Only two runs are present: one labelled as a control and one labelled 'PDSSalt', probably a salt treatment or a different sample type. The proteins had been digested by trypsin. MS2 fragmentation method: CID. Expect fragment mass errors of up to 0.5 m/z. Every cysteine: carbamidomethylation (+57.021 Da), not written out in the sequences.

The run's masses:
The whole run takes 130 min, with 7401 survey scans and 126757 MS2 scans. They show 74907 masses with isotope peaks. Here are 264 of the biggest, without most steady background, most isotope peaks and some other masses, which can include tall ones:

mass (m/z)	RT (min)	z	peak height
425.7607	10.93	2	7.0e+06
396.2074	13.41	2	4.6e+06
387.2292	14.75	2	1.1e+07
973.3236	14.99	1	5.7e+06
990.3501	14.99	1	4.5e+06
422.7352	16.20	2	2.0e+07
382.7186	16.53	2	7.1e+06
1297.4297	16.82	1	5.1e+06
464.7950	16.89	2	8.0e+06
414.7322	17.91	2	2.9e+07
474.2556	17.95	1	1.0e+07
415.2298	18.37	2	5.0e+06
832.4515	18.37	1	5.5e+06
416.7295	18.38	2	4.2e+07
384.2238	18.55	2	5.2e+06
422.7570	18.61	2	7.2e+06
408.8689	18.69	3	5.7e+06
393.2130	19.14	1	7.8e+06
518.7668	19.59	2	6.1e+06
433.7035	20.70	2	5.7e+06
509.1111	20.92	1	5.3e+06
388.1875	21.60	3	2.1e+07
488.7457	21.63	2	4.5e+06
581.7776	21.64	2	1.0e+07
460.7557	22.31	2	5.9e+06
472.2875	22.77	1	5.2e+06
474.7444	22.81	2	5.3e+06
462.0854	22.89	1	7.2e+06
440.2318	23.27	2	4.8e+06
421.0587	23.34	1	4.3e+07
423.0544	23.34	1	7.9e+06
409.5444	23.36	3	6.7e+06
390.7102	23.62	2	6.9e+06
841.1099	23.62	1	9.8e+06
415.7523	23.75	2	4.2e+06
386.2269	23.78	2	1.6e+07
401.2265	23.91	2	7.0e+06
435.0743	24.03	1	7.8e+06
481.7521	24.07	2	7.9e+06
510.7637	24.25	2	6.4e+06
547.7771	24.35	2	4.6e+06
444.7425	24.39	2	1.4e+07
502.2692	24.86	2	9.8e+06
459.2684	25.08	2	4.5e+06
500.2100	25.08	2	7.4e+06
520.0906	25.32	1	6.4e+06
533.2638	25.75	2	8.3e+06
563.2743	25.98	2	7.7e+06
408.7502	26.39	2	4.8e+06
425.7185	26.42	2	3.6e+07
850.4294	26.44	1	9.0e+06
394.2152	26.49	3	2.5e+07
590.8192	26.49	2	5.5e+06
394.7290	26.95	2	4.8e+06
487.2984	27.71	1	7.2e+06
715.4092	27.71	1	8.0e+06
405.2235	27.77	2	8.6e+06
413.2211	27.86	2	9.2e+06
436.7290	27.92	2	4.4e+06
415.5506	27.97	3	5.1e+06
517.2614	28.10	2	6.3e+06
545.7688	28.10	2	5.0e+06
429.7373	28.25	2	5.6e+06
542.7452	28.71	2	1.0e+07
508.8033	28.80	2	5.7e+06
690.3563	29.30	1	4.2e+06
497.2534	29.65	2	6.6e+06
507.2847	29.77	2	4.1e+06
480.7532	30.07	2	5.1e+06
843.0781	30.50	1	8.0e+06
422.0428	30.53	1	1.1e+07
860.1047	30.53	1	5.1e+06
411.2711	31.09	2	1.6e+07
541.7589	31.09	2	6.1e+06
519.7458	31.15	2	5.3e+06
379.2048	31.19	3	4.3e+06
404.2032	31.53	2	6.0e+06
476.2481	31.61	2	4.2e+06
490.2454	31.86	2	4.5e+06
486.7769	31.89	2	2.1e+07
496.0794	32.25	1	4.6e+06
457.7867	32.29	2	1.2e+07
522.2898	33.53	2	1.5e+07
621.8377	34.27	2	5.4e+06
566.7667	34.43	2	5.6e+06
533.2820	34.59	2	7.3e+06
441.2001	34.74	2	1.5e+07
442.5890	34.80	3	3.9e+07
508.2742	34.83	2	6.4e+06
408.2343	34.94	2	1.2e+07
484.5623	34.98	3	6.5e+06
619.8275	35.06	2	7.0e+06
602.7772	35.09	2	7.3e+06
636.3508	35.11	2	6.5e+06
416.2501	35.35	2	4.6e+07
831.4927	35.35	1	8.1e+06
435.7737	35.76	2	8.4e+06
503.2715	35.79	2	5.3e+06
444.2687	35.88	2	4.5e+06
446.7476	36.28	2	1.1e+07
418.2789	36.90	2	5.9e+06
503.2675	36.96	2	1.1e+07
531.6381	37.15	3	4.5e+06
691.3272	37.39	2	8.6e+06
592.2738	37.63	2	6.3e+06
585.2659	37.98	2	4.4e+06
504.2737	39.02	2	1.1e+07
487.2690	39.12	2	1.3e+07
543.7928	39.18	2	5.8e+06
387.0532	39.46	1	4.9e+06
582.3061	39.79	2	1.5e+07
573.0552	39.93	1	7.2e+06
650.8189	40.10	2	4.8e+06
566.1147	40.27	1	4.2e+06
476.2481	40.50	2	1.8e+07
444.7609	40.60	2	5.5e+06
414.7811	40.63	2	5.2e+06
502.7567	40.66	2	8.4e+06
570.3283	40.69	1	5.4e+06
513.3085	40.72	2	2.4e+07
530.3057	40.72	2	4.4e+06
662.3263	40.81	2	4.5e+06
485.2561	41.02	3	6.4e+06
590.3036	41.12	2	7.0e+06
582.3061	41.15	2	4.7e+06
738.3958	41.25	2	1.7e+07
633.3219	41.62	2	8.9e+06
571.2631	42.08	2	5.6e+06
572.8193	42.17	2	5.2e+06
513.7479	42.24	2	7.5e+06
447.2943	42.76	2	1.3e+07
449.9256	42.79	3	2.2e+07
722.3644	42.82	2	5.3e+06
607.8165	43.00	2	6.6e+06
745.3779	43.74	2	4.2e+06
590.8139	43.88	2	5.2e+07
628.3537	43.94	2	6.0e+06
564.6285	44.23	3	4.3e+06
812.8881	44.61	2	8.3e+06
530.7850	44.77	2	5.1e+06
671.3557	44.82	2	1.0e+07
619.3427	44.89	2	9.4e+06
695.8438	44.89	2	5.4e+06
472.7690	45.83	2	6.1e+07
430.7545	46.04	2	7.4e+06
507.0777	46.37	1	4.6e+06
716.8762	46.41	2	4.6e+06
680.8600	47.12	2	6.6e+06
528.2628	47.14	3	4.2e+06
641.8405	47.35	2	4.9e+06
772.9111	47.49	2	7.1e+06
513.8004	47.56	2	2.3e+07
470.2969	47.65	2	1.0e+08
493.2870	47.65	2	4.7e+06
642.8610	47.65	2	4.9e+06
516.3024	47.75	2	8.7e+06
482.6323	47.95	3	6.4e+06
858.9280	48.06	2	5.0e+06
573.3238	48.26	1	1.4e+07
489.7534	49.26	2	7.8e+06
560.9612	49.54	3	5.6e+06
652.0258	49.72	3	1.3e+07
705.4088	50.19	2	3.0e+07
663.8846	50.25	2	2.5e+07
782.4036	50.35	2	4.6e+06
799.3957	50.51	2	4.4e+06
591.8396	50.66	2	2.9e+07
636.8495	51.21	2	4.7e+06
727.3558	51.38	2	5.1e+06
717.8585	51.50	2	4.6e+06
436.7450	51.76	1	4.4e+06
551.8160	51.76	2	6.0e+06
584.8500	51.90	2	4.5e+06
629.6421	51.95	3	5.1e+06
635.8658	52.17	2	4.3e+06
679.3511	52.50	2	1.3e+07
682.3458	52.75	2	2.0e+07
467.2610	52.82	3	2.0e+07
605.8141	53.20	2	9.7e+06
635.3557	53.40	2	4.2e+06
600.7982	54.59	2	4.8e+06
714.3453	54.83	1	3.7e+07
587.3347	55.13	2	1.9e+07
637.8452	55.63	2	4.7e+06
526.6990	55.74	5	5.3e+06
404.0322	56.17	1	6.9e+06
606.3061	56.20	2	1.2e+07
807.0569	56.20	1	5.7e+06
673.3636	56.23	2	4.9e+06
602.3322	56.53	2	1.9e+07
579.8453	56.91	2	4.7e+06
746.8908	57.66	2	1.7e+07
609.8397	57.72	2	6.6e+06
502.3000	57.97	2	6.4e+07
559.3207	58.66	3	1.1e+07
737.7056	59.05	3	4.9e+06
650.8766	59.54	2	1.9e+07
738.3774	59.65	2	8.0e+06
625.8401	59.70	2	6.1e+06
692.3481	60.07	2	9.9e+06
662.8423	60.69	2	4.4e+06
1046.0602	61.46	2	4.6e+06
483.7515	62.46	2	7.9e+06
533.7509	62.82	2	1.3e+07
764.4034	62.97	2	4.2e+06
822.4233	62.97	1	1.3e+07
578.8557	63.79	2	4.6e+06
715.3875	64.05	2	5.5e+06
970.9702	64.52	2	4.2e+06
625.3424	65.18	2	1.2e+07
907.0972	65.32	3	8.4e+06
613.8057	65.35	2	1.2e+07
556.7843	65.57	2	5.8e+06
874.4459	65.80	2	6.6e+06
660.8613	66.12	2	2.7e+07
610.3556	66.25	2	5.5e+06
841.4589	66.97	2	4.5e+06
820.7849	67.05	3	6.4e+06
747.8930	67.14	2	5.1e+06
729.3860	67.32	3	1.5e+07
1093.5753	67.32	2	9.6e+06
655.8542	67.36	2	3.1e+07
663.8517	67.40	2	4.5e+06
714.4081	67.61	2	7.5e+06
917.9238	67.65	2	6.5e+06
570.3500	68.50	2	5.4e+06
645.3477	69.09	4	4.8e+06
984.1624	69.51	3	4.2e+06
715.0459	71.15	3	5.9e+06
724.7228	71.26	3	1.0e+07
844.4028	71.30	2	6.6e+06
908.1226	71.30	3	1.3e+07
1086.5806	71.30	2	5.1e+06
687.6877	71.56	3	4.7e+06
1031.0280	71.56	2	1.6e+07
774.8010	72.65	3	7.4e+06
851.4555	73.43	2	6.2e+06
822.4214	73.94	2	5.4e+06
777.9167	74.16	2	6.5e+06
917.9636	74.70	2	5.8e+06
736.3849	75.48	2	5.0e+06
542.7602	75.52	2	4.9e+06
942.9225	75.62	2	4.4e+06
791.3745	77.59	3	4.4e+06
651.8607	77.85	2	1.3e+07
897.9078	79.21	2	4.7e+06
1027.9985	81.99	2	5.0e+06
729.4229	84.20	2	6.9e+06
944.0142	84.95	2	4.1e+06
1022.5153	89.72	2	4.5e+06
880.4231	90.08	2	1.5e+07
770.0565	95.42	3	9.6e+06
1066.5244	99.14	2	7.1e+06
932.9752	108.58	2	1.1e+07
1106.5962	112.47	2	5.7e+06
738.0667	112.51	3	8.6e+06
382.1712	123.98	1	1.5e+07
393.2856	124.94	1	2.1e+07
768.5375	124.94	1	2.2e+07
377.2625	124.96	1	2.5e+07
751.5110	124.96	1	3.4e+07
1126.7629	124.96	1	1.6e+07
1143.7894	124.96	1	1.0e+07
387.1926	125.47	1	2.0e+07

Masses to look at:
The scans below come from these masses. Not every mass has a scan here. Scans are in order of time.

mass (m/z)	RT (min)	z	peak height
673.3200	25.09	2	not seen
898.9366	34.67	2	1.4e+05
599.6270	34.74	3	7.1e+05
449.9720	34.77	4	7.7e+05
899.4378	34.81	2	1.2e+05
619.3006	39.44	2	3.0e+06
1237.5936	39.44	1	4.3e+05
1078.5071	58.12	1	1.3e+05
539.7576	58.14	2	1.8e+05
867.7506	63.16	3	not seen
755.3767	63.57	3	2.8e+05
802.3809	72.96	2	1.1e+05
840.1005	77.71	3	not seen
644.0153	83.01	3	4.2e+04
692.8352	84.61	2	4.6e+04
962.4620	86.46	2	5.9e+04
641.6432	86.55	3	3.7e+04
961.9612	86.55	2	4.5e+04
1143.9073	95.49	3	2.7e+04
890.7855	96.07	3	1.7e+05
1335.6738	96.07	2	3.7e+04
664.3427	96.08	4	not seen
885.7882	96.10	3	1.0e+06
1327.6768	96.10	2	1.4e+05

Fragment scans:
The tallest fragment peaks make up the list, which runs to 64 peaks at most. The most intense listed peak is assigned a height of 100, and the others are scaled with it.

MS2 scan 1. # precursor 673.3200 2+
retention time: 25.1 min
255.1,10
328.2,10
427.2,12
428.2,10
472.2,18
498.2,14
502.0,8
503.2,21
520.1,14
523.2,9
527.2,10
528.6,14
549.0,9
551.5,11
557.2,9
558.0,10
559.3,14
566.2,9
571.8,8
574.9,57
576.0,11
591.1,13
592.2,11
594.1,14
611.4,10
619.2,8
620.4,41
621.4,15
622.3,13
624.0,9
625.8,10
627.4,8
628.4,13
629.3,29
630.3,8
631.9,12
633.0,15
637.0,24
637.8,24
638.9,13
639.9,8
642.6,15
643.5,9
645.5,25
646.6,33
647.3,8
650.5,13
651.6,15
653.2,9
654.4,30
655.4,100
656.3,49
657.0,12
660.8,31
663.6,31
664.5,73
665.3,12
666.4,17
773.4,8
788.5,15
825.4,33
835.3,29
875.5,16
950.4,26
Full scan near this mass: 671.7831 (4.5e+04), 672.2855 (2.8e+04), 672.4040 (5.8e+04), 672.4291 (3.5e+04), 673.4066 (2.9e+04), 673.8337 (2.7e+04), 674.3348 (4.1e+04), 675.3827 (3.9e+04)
Best candidate: APNLDGSTSEGAAR
P(correct): 90%
Explained peaks:
y5+	503.2
y9+	835.3
y10+	950.4
b7+	655.4
b9-H2O+	825.4
a3+	255.1
precursor-H2O++	664.5
b7+ iso1	656.3

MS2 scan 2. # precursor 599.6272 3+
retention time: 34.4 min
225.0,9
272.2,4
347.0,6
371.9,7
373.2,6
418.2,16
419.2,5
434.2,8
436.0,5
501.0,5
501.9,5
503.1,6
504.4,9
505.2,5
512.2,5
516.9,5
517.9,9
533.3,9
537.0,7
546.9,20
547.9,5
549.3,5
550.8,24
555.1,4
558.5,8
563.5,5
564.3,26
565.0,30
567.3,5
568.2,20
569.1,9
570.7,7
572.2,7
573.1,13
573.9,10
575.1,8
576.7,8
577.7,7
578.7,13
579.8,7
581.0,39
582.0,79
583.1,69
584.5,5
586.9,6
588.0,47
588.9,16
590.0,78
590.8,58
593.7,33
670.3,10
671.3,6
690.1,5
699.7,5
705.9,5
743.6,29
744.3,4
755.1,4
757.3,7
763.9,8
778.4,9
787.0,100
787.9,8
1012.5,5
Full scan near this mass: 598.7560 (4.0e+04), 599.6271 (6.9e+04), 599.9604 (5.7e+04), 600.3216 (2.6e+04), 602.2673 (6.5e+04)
Best candidate: SHSSTAVGAELSHNFPR
P(correct): 99%
Explained peaks:
y2+	272.2
y4+	533.3
y6+	757.3
y14++	743.6
y15++	787.0
b2+	225.0
y10++ or b12++	564.3
y5+ or b7+	670.3
y15-NH3++ or y15-H2O++	778.4
precursor-H2O+++	593.7

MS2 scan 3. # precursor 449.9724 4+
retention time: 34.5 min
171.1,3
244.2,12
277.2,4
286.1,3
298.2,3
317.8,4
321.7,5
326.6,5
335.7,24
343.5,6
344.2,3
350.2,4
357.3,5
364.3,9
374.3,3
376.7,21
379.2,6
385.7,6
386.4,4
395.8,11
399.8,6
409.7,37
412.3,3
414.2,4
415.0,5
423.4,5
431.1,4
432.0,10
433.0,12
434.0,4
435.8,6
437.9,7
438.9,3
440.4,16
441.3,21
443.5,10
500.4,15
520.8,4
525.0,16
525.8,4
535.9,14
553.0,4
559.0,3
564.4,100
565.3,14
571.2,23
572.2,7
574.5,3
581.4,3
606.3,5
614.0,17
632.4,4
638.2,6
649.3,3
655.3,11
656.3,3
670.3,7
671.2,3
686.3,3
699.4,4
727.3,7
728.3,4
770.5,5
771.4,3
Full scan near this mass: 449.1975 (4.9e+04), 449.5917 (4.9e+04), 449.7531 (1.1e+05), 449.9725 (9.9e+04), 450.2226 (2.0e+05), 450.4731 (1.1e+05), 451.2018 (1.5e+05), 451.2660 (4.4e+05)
Best candidate: SHSSTAVGAELSHNFPR
P(correct): 99%
Explained peaks:
y8++	500.4
y9++	535.9
y10+++	376.7
y11++	614.0
y11+++	409.7
y12++	649.3
y15+++	525.0
b6+	571.2
b8+	727.3
b8++	364.3
b7++ or y5++	335.7
y10++ or b12++	564.4
b6+ iso1	572.2
b8+ iso1	728.3

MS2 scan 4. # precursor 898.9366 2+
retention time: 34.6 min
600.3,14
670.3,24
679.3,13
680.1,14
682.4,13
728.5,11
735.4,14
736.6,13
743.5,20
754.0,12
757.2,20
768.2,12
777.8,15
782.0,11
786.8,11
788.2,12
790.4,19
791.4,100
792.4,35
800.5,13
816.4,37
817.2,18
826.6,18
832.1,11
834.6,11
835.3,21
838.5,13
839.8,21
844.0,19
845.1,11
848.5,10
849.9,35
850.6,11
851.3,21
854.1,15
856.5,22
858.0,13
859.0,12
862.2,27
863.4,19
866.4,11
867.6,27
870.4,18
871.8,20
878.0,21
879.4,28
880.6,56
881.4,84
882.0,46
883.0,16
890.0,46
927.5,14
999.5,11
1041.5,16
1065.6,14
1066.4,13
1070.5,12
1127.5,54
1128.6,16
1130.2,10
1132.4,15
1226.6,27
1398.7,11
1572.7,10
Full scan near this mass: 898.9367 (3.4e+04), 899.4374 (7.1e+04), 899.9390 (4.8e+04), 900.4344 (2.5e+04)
Best candidate: SHSSTAVGAELSHNFPR
P(correct): 99%
Explained peaks:
y6+	757.2
y7+	870.4
y8+	999.5
y9+	1070.5
y10+	1127.5
y11+	1226.6
y13+	1398.7
y14++	743.5
y15+	1572.7
b10+	927.5
y5+ or b7+	670.3
precursor-H2O++	890.0
y10+ iso1	1128.6

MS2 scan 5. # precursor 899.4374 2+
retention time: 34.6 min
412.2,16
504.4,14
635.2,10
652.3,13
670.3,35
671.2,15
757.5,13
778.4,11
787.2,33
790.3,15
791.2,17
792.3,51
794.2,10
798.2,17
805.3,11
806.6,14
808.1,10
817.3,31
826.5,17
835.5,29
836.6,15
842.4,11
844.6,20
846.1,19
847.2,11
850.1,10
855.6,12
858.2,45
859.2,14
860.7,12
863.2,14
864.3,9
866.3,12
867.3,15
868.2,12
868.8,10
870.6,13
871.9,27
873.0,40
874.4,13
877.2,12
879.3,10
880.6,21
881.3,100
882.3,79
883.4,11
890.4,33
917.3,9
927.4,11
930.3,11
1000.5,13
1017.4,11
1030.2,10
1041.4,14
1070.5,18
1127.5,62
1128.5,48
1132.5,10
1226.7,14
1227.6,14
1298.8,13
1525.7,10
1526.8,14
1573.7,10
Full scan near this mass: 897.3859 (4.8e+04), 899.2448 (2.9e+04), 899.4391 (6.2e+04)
Best candidate: SHSSTAVGAELSHNFPR at M+1
P(correct): 90%
Close rivals: SHSSTAVGAELSHN[Deamidated]FPR 10%
Either deamidation, or the instrument picked a heavier isotope.
Explained peaks for the leading candidate:
y5+	670.3
y6+	757.5
y9+	1070.5
y10+	1127.5
y11+	1226.7
y15++	787.2
y16++	855.6
b9+	798.2
b10+	927.4
b15+	1525.7
y5-H2O+ or b7-H2O+	652.3
y5+ iso1	671.2
y10+ iso1	1128.5
y11+ iso1	1227.6

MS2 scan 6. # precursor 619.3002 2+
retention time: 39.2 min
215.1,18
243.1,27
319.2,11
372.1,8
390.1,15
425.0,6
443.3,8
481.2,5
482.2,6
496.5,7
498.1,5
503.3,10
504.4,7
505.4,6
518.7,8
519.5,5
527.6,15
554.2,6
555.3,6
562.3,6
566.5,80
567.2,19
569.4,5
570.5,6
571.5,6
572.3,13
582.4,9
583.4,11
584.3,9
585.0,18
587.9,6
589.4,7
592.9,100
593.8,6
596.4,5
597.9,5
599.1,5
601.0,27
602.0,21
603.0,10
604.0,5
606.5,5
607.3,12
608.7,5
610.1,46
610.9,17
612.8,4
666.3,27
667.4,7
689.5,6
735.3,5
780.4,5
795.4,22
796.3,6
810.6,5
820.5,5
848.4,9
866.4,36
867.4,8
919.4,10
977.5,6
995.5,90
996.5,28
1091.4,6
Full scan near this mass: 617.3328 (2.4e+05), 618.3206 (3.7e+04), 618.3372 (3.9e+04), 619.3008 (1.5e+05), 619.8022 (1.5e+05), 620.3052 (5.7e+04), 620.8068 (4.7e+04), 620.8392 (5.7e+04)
Best candidate: LEEAEYLAGDK
P(correct): 99%
Explained peaks:
y3+	319.2
y4+	390.1
y5+	503.3
y6+	666.3
y7+	795.4
y8+	866.4
y9+	995.5
b2+	243.1
b3+	372.1
b4+	443.3
b5+	572.3
b6+	735.3
b7+	848.4
b8+	919.4
b10+	1091.4
y9-H2O+	977.5
b5-H2O+	554.2
a2+	215.1
a7+	820.5
precursor-H2O++	610.1
y6+ iso1	667.4
y7+ iso1	796.3
y8+ iso1	867.4
y9+ iso1	996.5

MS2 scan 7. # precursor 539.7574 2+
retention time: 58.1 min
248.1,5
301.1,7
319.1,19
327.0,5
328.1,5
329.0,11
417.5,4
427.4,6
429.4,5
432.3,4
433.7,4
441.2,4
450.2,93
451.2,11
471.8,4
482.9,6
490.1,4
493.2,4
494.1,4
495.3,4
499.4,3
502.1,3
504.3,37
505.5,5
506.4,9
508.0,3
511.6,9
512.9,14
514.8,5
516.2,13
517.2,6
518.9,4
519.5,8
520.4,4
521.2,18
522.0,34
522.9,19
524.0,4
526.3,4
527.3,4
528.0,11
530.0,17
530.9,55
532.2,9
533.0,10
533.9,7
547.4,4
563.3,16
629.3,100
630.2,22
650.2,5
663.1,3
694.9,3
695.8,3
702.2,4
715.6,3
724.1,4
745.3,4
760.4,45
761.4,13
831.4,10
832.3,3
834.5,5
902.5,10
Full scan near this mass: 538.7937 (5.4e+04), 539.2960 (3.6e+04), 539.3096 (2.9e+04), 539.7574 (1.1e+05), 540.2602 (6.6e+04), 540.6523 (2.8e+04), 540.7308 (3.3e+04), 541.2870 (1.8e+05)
Best candidate: ADSELLMAASA
P(correct): 99%
Explained peaks:
y3+	248.1
y4+	319.1
y5+	450.2
y6+	563.3
b5+	516.2
b6+	629.3
b7+	760.4
b8+	831.4
b9+	902.5
precursor-H2O++	530.9
y5+ iso1	451.2
b5+ iso1	517.2
b6+ iso1	630.2
b7+ iso1	761.4
b8+ iso1	832.3

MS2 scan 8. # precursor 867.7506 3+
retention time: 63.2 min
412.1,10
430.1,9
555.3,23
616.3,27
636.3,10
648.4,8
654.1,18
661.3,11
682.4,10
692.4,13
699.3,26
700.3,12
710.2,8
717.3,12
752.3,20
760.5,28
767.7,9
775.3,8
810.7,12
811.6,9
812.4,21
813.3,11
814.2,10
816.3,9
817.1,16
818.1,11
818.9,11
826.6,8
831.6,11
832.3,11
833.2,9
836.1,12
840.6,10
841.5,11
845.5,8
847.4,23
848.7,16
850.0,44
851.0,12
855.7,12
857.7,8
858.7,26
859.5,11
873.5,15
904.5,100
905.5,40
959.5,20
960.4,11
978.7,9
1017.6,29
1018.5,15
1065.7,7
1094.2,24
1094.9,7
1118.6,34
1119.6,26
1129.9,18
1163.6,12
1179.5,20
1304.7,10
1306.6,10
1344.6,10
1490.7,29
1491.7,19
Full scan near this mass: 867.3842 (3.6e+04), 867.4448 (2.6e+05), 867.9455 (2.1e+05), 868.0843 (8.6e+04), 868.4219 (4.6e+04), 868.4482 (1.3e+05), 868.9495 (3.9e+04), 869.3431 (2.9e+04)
Best candidate: GSGAAAGSSARPPPMPQLDEFPFEGK
P(correct): 90%
Explained peaks:
y11+	1306.6
y11++	654.1
y14++	816.3
y17++	978.7
y19++	1065.7
y20++	1094.2
y21++	1129.9
b10+	717.3
b11+	873.5
b15++	648.4
b10-H2O+	699.3
a11+	845.5
b10-H2O+ iso1	700.3

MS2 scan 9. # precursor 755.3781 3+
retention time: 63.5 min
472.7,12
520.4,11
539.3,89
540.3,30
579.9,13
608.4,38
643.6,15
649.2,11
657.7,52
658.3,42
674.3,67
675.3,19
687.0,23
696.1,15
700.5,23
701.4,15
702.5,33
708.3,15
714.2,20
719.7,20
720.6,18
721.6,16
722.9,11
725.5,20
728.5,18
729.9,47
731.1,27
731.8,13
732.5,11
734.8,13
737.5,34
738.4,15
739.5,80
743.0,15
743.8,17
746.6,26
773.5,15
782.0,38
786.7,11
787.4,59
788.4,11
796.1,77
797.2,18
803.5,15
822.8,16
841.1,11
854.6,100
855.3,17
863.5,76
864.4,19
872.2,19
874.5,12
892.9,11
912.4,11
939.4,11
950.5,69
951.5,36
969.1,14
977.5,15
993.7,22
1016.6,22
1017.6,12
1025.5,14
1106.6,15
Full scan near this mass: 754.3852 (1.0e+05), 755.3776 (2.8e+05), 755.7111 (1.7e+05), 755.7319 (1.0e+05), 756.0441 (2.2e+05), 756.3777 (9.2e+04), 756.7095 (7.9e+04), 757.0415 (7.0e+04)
Best candidate: RAENIWSTAEGVYLPVDESK
P(correct): 90%
Explained peaks:
y6+	674.3
y7+	787.4
y8+	950.5
y10+	1106.6
y15++	841.1
b10++	579.9
b11++	608.4
b12++	657.7
b13++	739.5
b14++	796.1
y6+ iso1	675.3
y7+ iso1	788.4

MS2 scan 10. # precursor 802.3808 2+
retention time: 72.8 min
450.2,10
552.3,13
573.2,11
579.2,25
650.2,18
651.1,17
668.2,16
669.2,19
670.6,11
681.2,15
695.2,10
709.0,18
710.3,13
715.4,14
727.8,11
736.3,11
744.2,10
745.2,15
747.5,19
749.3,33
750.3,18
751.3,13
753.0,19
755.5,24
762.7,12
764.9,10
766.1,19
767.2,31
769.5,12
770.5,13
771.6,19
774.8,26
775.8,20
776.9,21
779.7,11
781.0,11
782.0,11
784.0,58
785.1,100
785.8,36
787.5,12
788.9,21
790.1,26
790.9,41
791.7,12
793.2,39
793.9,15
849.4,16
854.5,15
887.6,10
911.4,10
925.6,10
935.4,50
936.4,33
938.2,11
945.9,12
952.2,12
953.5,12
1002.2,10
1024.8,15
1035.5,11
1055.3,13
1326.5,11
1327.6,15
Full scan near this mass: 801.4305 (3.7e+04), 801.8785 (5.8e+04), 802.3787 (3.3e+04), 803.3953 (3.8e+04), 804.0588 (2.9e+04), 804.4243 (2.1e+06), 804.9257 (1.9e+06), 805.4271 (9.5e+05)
Best candidate: IYDYLWVAEDGMK at M+1
P(correct): 99%
Explained peaks:
y4+	450.2
y5+	579.2
y6+	650.2
y7+	749.3
y8+	935.4
y11+	1326.5
b5+	668.2
b6+	854.5
b7+	953.5
precursor-H2O++	793.2
y7+ iso1	750.3
y8+ iso1	936.4

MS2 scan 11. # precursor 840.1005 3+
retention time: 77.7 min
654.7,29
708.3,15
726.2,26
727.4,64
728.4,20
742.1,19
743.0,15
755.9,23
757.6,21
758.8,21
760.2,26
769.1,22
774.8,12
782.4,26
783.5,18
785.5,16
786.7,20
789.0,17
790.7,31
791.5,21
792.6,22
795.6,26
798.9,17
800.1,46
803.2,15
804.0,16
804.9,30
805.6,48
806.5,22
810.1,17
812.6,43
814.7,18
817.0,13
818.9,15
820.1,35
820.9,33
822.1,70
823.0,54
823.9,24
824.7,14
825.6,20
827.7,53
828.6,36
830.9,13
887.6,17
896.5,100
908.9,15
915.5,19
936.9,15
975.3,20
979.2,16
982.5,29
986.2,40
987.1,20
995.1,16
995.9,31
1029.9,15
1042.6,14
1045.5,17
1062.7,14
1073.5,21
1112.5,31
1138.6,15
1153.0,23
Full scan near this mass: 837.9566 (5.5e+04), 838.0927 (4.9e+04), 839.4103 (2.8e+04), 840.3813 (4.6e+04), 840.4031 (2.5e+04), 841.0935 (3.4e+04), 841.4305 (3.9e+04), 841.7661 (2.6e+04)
Best candidate: DAGASQPVPIGALASALANSPPETQR
P(correct): 90%
Explained peaks:
y6+	727.4
y10+	1112.5
y20++	995.1
b8+	726.2
b20++	896.5
y6+ iso1	728.4

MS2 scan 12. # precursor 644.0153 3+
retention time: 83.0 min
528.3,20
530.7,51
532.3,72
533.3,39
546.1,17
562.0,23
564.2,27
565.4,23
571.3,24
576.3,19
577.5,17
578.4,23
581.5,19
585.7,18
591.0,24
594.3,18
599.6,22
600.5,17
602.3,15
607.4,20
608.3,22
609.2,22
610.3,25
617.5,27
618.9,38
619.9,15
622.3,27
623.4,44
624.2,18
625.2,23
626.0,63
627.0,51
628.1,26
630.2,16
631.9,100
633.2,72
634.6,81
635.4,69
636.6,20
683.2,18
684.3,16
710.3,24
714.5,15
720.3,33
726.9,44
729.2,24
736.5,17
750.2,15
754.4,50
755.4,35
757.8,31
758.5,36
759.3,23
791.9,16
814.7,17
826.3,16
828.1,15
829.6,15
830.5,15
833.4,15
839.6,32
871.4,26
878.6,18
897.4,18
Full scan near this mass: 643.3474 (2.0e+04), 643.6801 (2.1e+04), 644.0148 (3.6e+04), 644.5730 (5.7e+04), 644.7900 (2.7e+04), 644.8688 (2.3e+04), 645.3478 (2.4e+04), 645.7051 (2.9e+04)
Best candidate: LSSPIIDLLVQDASSSQR at M+1
P(correct): 30%
Explained peaks:
y5+	564.2
y8+	878.6
y10++	546.1
b8+	839.6
b14++	726.9

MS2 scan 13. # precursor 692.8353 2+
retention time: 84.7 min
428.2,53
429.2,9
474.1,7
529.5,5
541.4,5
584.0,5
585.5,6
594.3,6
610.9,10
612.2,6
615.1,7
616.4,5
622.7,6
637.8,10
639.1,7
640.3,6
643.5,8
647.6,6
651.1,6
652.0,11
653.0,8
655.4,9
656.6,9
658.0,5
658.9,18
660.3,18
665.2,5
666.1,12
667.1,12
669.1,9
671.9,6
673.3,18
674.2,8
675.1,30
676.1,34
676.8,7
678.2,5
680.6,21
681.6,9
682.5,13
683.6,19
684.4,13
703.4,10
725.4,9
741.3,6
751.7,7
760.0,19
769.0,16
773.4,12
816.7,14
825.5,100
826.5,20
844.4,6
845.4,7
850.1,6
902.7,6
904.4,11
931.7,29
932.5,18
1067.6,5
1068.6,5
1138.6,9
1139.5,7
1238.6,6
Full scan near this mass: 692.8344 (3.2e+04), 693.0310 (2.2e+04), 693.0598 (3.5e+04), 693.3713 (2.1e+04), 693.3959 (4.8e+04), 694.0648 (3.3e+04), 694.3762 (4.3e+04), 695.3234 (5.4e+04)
Best candidate: MDAYMLWDLVK
P(correct): 90%
Explained peaks:
y4+	474.1
y5+	660.3
y6+	773.4
y7+	904.4
y8+	1067.6
y9+	1138.6
b5+	612.2
b6+	725.4
b10+	1238.6
precursor-H2O++	683.6

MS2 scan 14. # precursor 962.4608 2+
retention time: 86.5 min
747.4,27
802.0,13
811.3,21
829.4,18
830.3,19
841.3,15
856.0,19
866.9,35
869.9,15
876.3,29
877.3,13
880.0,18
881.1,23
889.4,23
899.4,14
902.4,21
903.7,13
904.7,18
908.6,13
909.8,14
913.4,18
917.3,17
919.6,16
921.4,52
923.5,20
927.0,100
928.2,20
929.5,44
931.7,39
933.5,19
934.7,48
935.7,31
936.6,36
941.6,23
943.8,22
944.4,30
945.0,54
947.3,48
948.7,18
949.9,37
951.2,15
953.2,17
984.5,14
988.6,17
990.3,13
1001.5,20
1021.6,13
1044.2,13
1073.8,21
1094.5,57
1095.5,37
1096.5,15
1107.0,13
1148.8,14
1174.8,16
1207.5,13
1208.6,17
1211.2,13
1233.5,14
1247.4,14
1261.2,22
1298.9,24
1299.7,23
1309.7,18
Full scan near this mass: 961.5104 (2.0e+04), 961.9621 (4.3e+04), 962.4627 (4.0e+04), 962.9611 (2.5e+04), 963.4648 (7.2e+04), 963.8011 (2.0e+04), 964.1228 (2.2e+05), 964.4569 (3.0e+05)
Best candidate: VLDGDDTIFAEMAQELR at M+1
P(correct): 70%
Explained peaks:
y6+	747.4
y7+	876.3
y8+	947.3
y9+	1094.5
y10+	1207.5
y15++	856.0
b8+	829.4
b8-H2O+	811.3
precursor-H2O++	953.2
y7+ iso1	877.3
y9+ iso1	1095.5

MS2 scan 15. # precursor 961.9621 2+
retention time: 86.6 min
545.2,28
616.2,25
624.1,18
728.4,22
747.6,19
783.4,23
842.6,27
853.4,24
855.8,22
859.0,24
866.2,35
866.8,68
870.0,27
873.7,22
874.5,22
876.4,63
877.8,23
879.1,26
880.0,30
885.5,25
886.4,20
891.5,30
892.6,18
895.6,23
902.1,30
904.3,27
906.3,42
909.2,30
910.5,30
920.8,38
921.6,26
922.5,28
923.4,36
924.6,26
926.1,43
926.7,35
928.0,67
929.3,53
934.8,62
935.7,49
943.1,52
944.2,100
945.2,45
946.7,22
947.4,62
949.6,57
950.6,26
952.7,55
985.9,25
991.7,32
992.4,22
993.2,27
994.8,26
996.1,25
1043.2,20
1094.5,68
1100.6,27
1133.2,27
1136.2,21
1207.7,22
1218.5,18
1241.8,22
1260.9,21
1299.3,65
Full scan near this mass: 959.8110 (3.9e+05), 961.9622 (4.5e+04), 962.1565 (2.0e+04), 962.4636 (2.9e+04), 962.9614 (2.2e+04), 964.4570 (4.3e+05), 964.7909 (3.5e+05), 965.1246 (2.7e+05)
Best candidate: VLDGDDTIFAEMAQELR
P(correct): 99%
Explained peaks:
y4+	545.2
y5+	616.2
y6+	747.6
y7+	876.4
y8+	947.4
y9+	1094.5
y10+	1207.7
precursor-H2O++	952.7

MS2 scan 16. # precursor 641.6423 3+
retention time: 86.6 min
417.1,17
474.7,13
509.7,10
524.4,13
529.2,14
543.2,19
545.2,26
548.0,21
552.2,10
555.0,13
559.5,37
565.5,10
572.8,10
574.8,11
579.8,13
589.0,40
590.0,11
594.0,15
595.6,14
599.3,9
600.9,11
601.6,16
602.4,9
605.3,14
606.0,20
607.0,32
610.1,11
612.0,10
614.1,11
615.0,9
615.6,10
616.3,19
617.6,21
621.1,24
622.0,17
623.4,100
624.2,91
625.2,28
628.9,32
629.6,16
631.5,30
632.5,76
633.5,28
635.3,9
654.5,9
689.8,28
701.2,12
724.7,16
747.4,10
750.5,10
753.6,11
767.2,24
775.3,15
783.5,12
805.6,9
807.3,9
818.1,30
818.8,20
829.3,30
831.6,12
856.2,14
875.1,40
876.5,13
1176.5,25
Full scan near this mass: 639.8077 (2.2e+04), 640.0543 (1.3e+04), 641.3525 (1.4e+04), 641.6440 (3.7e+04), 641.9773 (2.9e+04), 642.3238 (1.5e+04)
The same neutral mass as scan 15, at another charge and at about the same time. Shared peaks include that scan's y4+, y5+, y6+ and y7+.
Best candidate: VLDGDDTIFAEMAQELR
P(correct): 90%
Explained peaks:
y3+	417.1
y4+	545.2
y5+	616.3
y6+	747.4
y7+	876.5
y8++	474.7
b8+	829.3
b10++	524.4
b11+	1176.5
b11++	589.0
b13++	689.8
b15++	818.1
b16++	875.1
b11-H2O++	579.8
b12++ or y11++	654.5

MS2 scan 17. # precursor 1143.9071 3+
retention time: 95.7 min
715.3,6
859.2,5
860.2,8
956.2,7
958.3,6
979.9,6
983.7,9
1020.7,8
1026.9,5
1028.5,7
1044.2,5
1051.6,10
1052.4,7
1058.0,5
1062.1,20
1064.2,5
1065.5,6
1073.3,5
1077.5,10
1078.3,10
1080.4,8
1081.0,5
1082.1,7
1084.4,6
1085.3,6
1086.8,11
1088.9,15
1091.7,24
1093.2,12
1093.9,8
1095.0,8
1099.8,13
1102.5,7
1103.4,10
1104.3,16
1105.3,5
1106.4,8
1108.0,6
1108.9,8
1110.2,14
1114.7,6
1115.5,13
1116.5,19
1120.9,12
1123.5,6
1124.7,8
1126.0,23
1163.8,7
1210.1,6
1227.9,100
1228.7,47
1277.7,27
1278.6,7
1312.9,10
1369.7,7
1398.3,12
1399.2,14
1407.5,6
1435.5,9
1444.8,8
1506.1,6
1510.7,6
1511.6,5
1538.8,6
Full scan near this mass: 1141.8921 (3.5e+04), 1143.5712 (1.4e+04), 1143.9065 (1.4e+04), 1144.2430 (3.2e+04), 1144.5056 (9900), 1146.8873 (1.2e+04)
Best candidate: YLNDQGNAVPLDSATIAHLNATIESFANEALR at M+1
P(correct): 50%
Explained peaks:
y13+	1435.5
y23++	1227.9
y25++	1312.9
y27++	1398.3
y30+++	1051.6

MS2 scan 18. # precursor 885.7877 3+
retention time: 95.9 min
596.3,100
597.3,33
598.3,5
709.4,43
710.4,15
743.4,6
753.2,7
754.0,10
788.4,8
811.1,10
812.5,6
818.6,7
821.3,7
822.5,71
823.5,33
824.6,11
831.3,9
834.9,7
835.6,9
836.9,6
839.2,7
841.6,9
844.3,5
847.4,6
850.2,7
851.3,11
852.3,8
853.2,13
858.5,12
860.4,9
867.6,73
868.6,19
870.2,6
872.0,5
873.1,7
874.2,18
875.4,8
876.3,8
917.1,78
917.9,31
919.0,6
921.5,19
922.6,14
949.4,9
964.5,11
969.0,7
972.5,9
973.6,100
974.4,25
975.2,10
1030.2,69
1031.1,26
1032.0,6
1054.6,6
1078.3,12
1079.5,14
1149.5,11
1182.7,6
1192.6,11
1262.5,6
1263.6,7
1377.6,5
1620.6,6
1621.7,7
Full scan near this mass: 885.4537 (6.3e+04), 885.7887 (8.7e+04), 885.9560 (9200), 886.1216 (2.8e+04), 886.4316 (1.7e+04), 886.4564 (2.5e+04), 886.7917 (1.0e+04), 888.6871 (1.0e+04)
Best candidate: GFMADDQLAEALDGADLVIIPAGVPR at M+1
P(correct): 90%
Explained peaks:
y6+	596.3
y7+	709.4
y8+	822.5
y9+	921.5
b9+	949.4
b10+	1078.3
b11+	1149.5
b12+	1262.5
b13+	1377.6
b16+	1620.6
b16++	811.1
b17++	867.6
b18++	917.1
b19++	973.6
b20++	1030.2
b17-H2O++	858.5
b19-H2O++	964.5
y6+ iso1	597.3
y7+ iso1	710.4
y8+ iso1	823.5
b16+ iso1	1621.7

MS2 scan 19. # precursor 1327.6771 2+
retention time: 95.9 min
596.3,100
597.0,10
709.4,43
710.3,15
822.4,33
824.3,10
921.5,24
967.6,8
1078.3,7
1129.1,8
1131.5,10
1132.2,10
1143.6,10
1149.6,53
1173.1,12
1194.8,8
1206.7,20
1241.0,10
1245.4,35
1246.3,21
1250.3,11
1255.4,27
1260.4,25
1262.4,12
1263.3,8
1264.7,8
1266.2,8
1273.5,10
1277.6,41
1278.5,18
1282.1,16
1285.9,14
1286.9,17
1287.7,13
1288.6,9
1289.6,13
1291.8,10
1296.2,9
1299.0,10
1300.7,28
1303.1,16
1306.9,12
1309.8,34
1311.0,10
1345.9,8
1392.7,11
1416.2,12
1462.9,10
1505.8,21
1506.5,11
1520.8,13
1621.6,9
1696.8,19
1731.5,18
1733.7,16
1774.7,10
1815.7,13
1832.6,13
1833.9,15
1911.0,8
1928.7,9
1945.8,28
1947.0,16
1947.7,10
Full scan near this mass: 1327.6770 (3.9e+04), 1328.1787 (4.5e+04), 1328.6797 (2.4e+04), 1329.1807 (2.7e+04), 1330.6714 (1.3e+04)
Best candidate: GFMADDQLAEALDGADLVIIPAGVPR
P(correct): 90%
Explained peaks:
y6+	596.3
y7+	709.4
y8+	822.4
y9+	921.5
y11+	1149.6
y13+	1277.6
y14+	1392.7
y15+	1505.8
y25++	1299.0
b10+	1078.3
b12+	1262.4
b17+	1733.7
b19+	1945.8
b11-H2O+	1131.5
b12-NH3+	1245.4
b18-NH3+	1815.7
y7+ iso1	710.3
b12-NH3+ iso1	1246.3
b12+ iso1	1263.3
y13+ iso1	1278.5
b19+ iso1	1947.0

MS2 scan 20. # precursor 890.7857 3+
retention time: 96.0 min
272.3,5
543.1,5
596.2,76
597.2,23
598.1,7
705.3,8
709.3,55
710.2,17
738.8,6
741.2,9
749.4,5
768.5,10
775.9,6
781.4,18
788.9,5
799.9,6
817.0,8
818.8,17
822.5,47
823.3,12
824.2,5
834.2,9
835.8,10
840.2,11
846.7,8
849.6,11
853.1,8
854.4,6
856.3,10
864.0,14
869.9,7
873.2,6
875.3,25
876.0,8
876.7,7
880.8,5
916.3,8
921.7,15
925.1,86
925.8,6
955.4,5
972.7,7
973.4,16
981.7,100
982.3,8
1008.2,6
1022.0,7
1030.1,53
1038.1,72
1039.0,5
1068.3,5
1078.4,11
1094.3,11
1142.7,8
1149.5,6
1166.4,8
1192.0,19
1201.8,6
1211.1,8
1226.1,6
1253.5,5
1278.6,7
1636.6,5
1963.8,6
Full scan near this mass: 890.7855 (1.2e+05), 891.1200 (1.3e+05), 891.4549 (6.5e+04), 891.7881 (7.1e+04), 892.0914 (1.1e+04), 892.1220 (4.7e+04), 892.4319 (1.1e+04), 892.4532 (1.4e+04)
Relative to scan 19, this peptide measures about 16.00 Da heavier. The peaks in common include that scan's y6+, y7+, y8+, y9+ and y11+. Moved by the same mass: that scan's b10+ to 1094.3, b12+ to 1278.6.
Best candidate: GFM[Oxidation]ADDQLAEALDGADLVIIPAGVPR
P(correct): 90%
Explained peaks:
y2+	272.3
y6+	596.2
y7+	709.3
y8+	822.5
y9+	921.7
y11+	1149.5
y16++	788.9
b7+	781.4
b10+	1094.3
b12+	1278.6
b16+	1636.6
b16++	818.8
b17++	875.3
b18++	925.1
b19++	981.7
b20++	1038.1
b19-H2O++	972.7
y6+ iso1	597.2
y7+ iso1	710.2
y8+ iso1	823.3

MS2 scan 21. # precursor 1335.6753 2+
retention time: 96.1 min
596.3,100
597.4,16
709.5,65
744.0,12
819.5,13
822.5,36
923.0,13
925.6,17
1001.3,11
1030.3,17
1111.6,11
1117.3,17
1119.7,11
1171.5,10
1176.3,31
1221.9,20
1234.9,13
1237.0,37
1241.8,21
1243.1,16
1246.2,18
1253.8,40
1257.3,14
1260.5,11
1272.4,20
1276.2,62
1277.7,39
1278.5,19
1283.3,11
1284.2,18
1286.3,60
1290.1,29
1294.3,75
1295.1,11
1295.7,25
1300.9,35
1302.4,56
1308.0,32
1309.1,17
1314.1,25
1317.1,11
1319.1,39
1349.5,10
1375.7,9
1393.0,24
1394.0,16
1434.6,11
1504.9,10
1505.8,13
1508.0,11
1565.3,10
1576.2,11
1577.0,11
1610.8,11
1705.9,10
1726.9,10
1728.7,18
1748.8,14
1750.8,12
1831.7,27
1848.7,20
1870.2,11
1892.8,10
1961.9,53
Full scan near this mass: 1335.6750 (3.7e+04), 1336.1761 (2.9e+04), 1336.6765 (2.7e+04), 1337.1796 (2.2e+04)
Same neutral mass as scan 20, in a different charge state and at about the same time. Recurring here: that scan's b12+, y6+, y7+ and y8+.
Best candidate: GFM[Oxidation]ADDQLAEALDGADLVIIPAGVPR
P(correct): 90%
Explained peaks:
y6+	596.3
y7+	709.5
y8+	822.5
y13+	1277.7
y15+	1505.8
y17+	1705.9
b12+	1278.5
b18+	1848.7
b19+	1961.9
y14-NH3+	1375.7
b12-H2O+	1260.5
b18-NH3+	1831.7
y6+ iso1	597.4

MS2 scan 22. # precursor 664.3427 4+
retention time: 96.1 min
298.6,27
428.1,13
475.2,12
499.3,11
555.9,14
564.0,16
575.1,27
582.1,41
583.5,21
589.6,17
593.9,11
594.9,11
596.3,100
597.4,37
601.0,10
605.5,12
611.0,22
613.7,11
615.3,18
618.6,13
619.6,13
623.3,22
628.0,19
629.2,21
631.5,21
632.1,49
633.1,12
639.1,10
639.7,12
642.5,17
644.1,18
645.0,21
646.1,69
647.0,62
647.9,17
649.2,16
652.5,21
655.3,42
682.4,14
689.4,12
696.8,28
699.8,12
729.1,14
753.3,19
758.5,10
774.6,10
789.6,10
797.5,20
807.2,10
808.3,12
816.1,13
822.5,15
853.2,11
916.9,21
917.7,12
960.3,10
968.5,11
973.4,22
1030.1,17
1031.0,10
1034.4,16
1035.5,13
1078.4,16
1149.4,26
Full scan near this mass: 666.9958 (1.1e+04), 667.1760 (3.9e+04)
Same neutral mass as scan 19, in a different charge state and at about the same time. Shared peaks include scan 19's b10+, y6+ and y8+.
Best candidate: GFMADDQLAEALDGADLVIIPAGVPR
P(correct): 90%
Explained peaks:
y4+	428.1
y5+	499.3
y6+	596.3
y8+	822.5
y12++	611.0
y14++	696.8
b10+	1078.4
b11+	1149.4
b13++	689.4
b18++	916.9
b19++	973.4
b20++	1030.1
b15++ or y15++	753.3
y6+ iso1	597.4

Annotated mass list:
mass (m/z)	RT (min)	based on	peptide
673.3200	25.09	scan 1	APNLDGSTSEGAAR
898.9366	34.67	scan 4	SHSSTAVGAELSHNFPR
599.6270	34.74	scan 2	SHSSTAVGAELSHNFPR
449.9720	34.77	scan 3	SHSSTAVGAELSHNFPR
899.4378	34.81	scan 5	SHSSTAVGAELSHNFPR at M+1
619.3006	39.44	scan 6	LEEAEYLAGDK
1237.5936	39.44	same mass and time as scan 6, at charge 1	LEEAEYLAGDK
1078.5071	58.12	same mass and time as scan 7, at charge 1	ADSELLMAASA
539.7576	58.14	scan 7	ADSELLMAASA
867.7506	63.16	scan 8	GSGAAAGSSARPPPMPQLDEFPFEGK
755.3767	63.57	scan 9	RAENIWSTAEGVYLPVDESK
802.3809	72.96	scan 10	IYDYLWVAEDGMK at M+1
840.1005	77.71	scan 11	DAGASQPVPIGALASALANSPPETQR
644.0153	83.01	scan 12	LSSPIIDLLVQDASSSQR at M+1 (only a guess)
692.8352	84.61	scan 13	MDAYMLWDLVK
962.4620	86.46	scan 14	VLDGDDTIFAEMAQELR at M+1 (uncertain)
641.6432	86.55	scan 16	VLDGDDTIFAEMAQELR
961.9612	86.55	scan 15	VLDGDDTIFAEMAQELR
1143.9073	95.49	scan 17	YLNDQGNAVPLDSATIAHLNATIESFANEALR at M+1 (only a guess)
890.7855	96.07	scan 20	GFM[Oxidation]ADDQLAEALDGADLVIIPAGVPR
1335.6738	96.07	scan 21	GFM[Oxidation]ADDQLAEALDGADLVIIPAGVPR
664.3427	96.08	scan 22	GFMADDQLAEALDGADLVIIPAGVPR
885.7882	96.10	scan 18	GFMADDQLAEALDGADLVIIPAGVPR at M+1
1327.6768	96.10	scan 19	GFMADDQLAEALDGADLVIIPAGVPR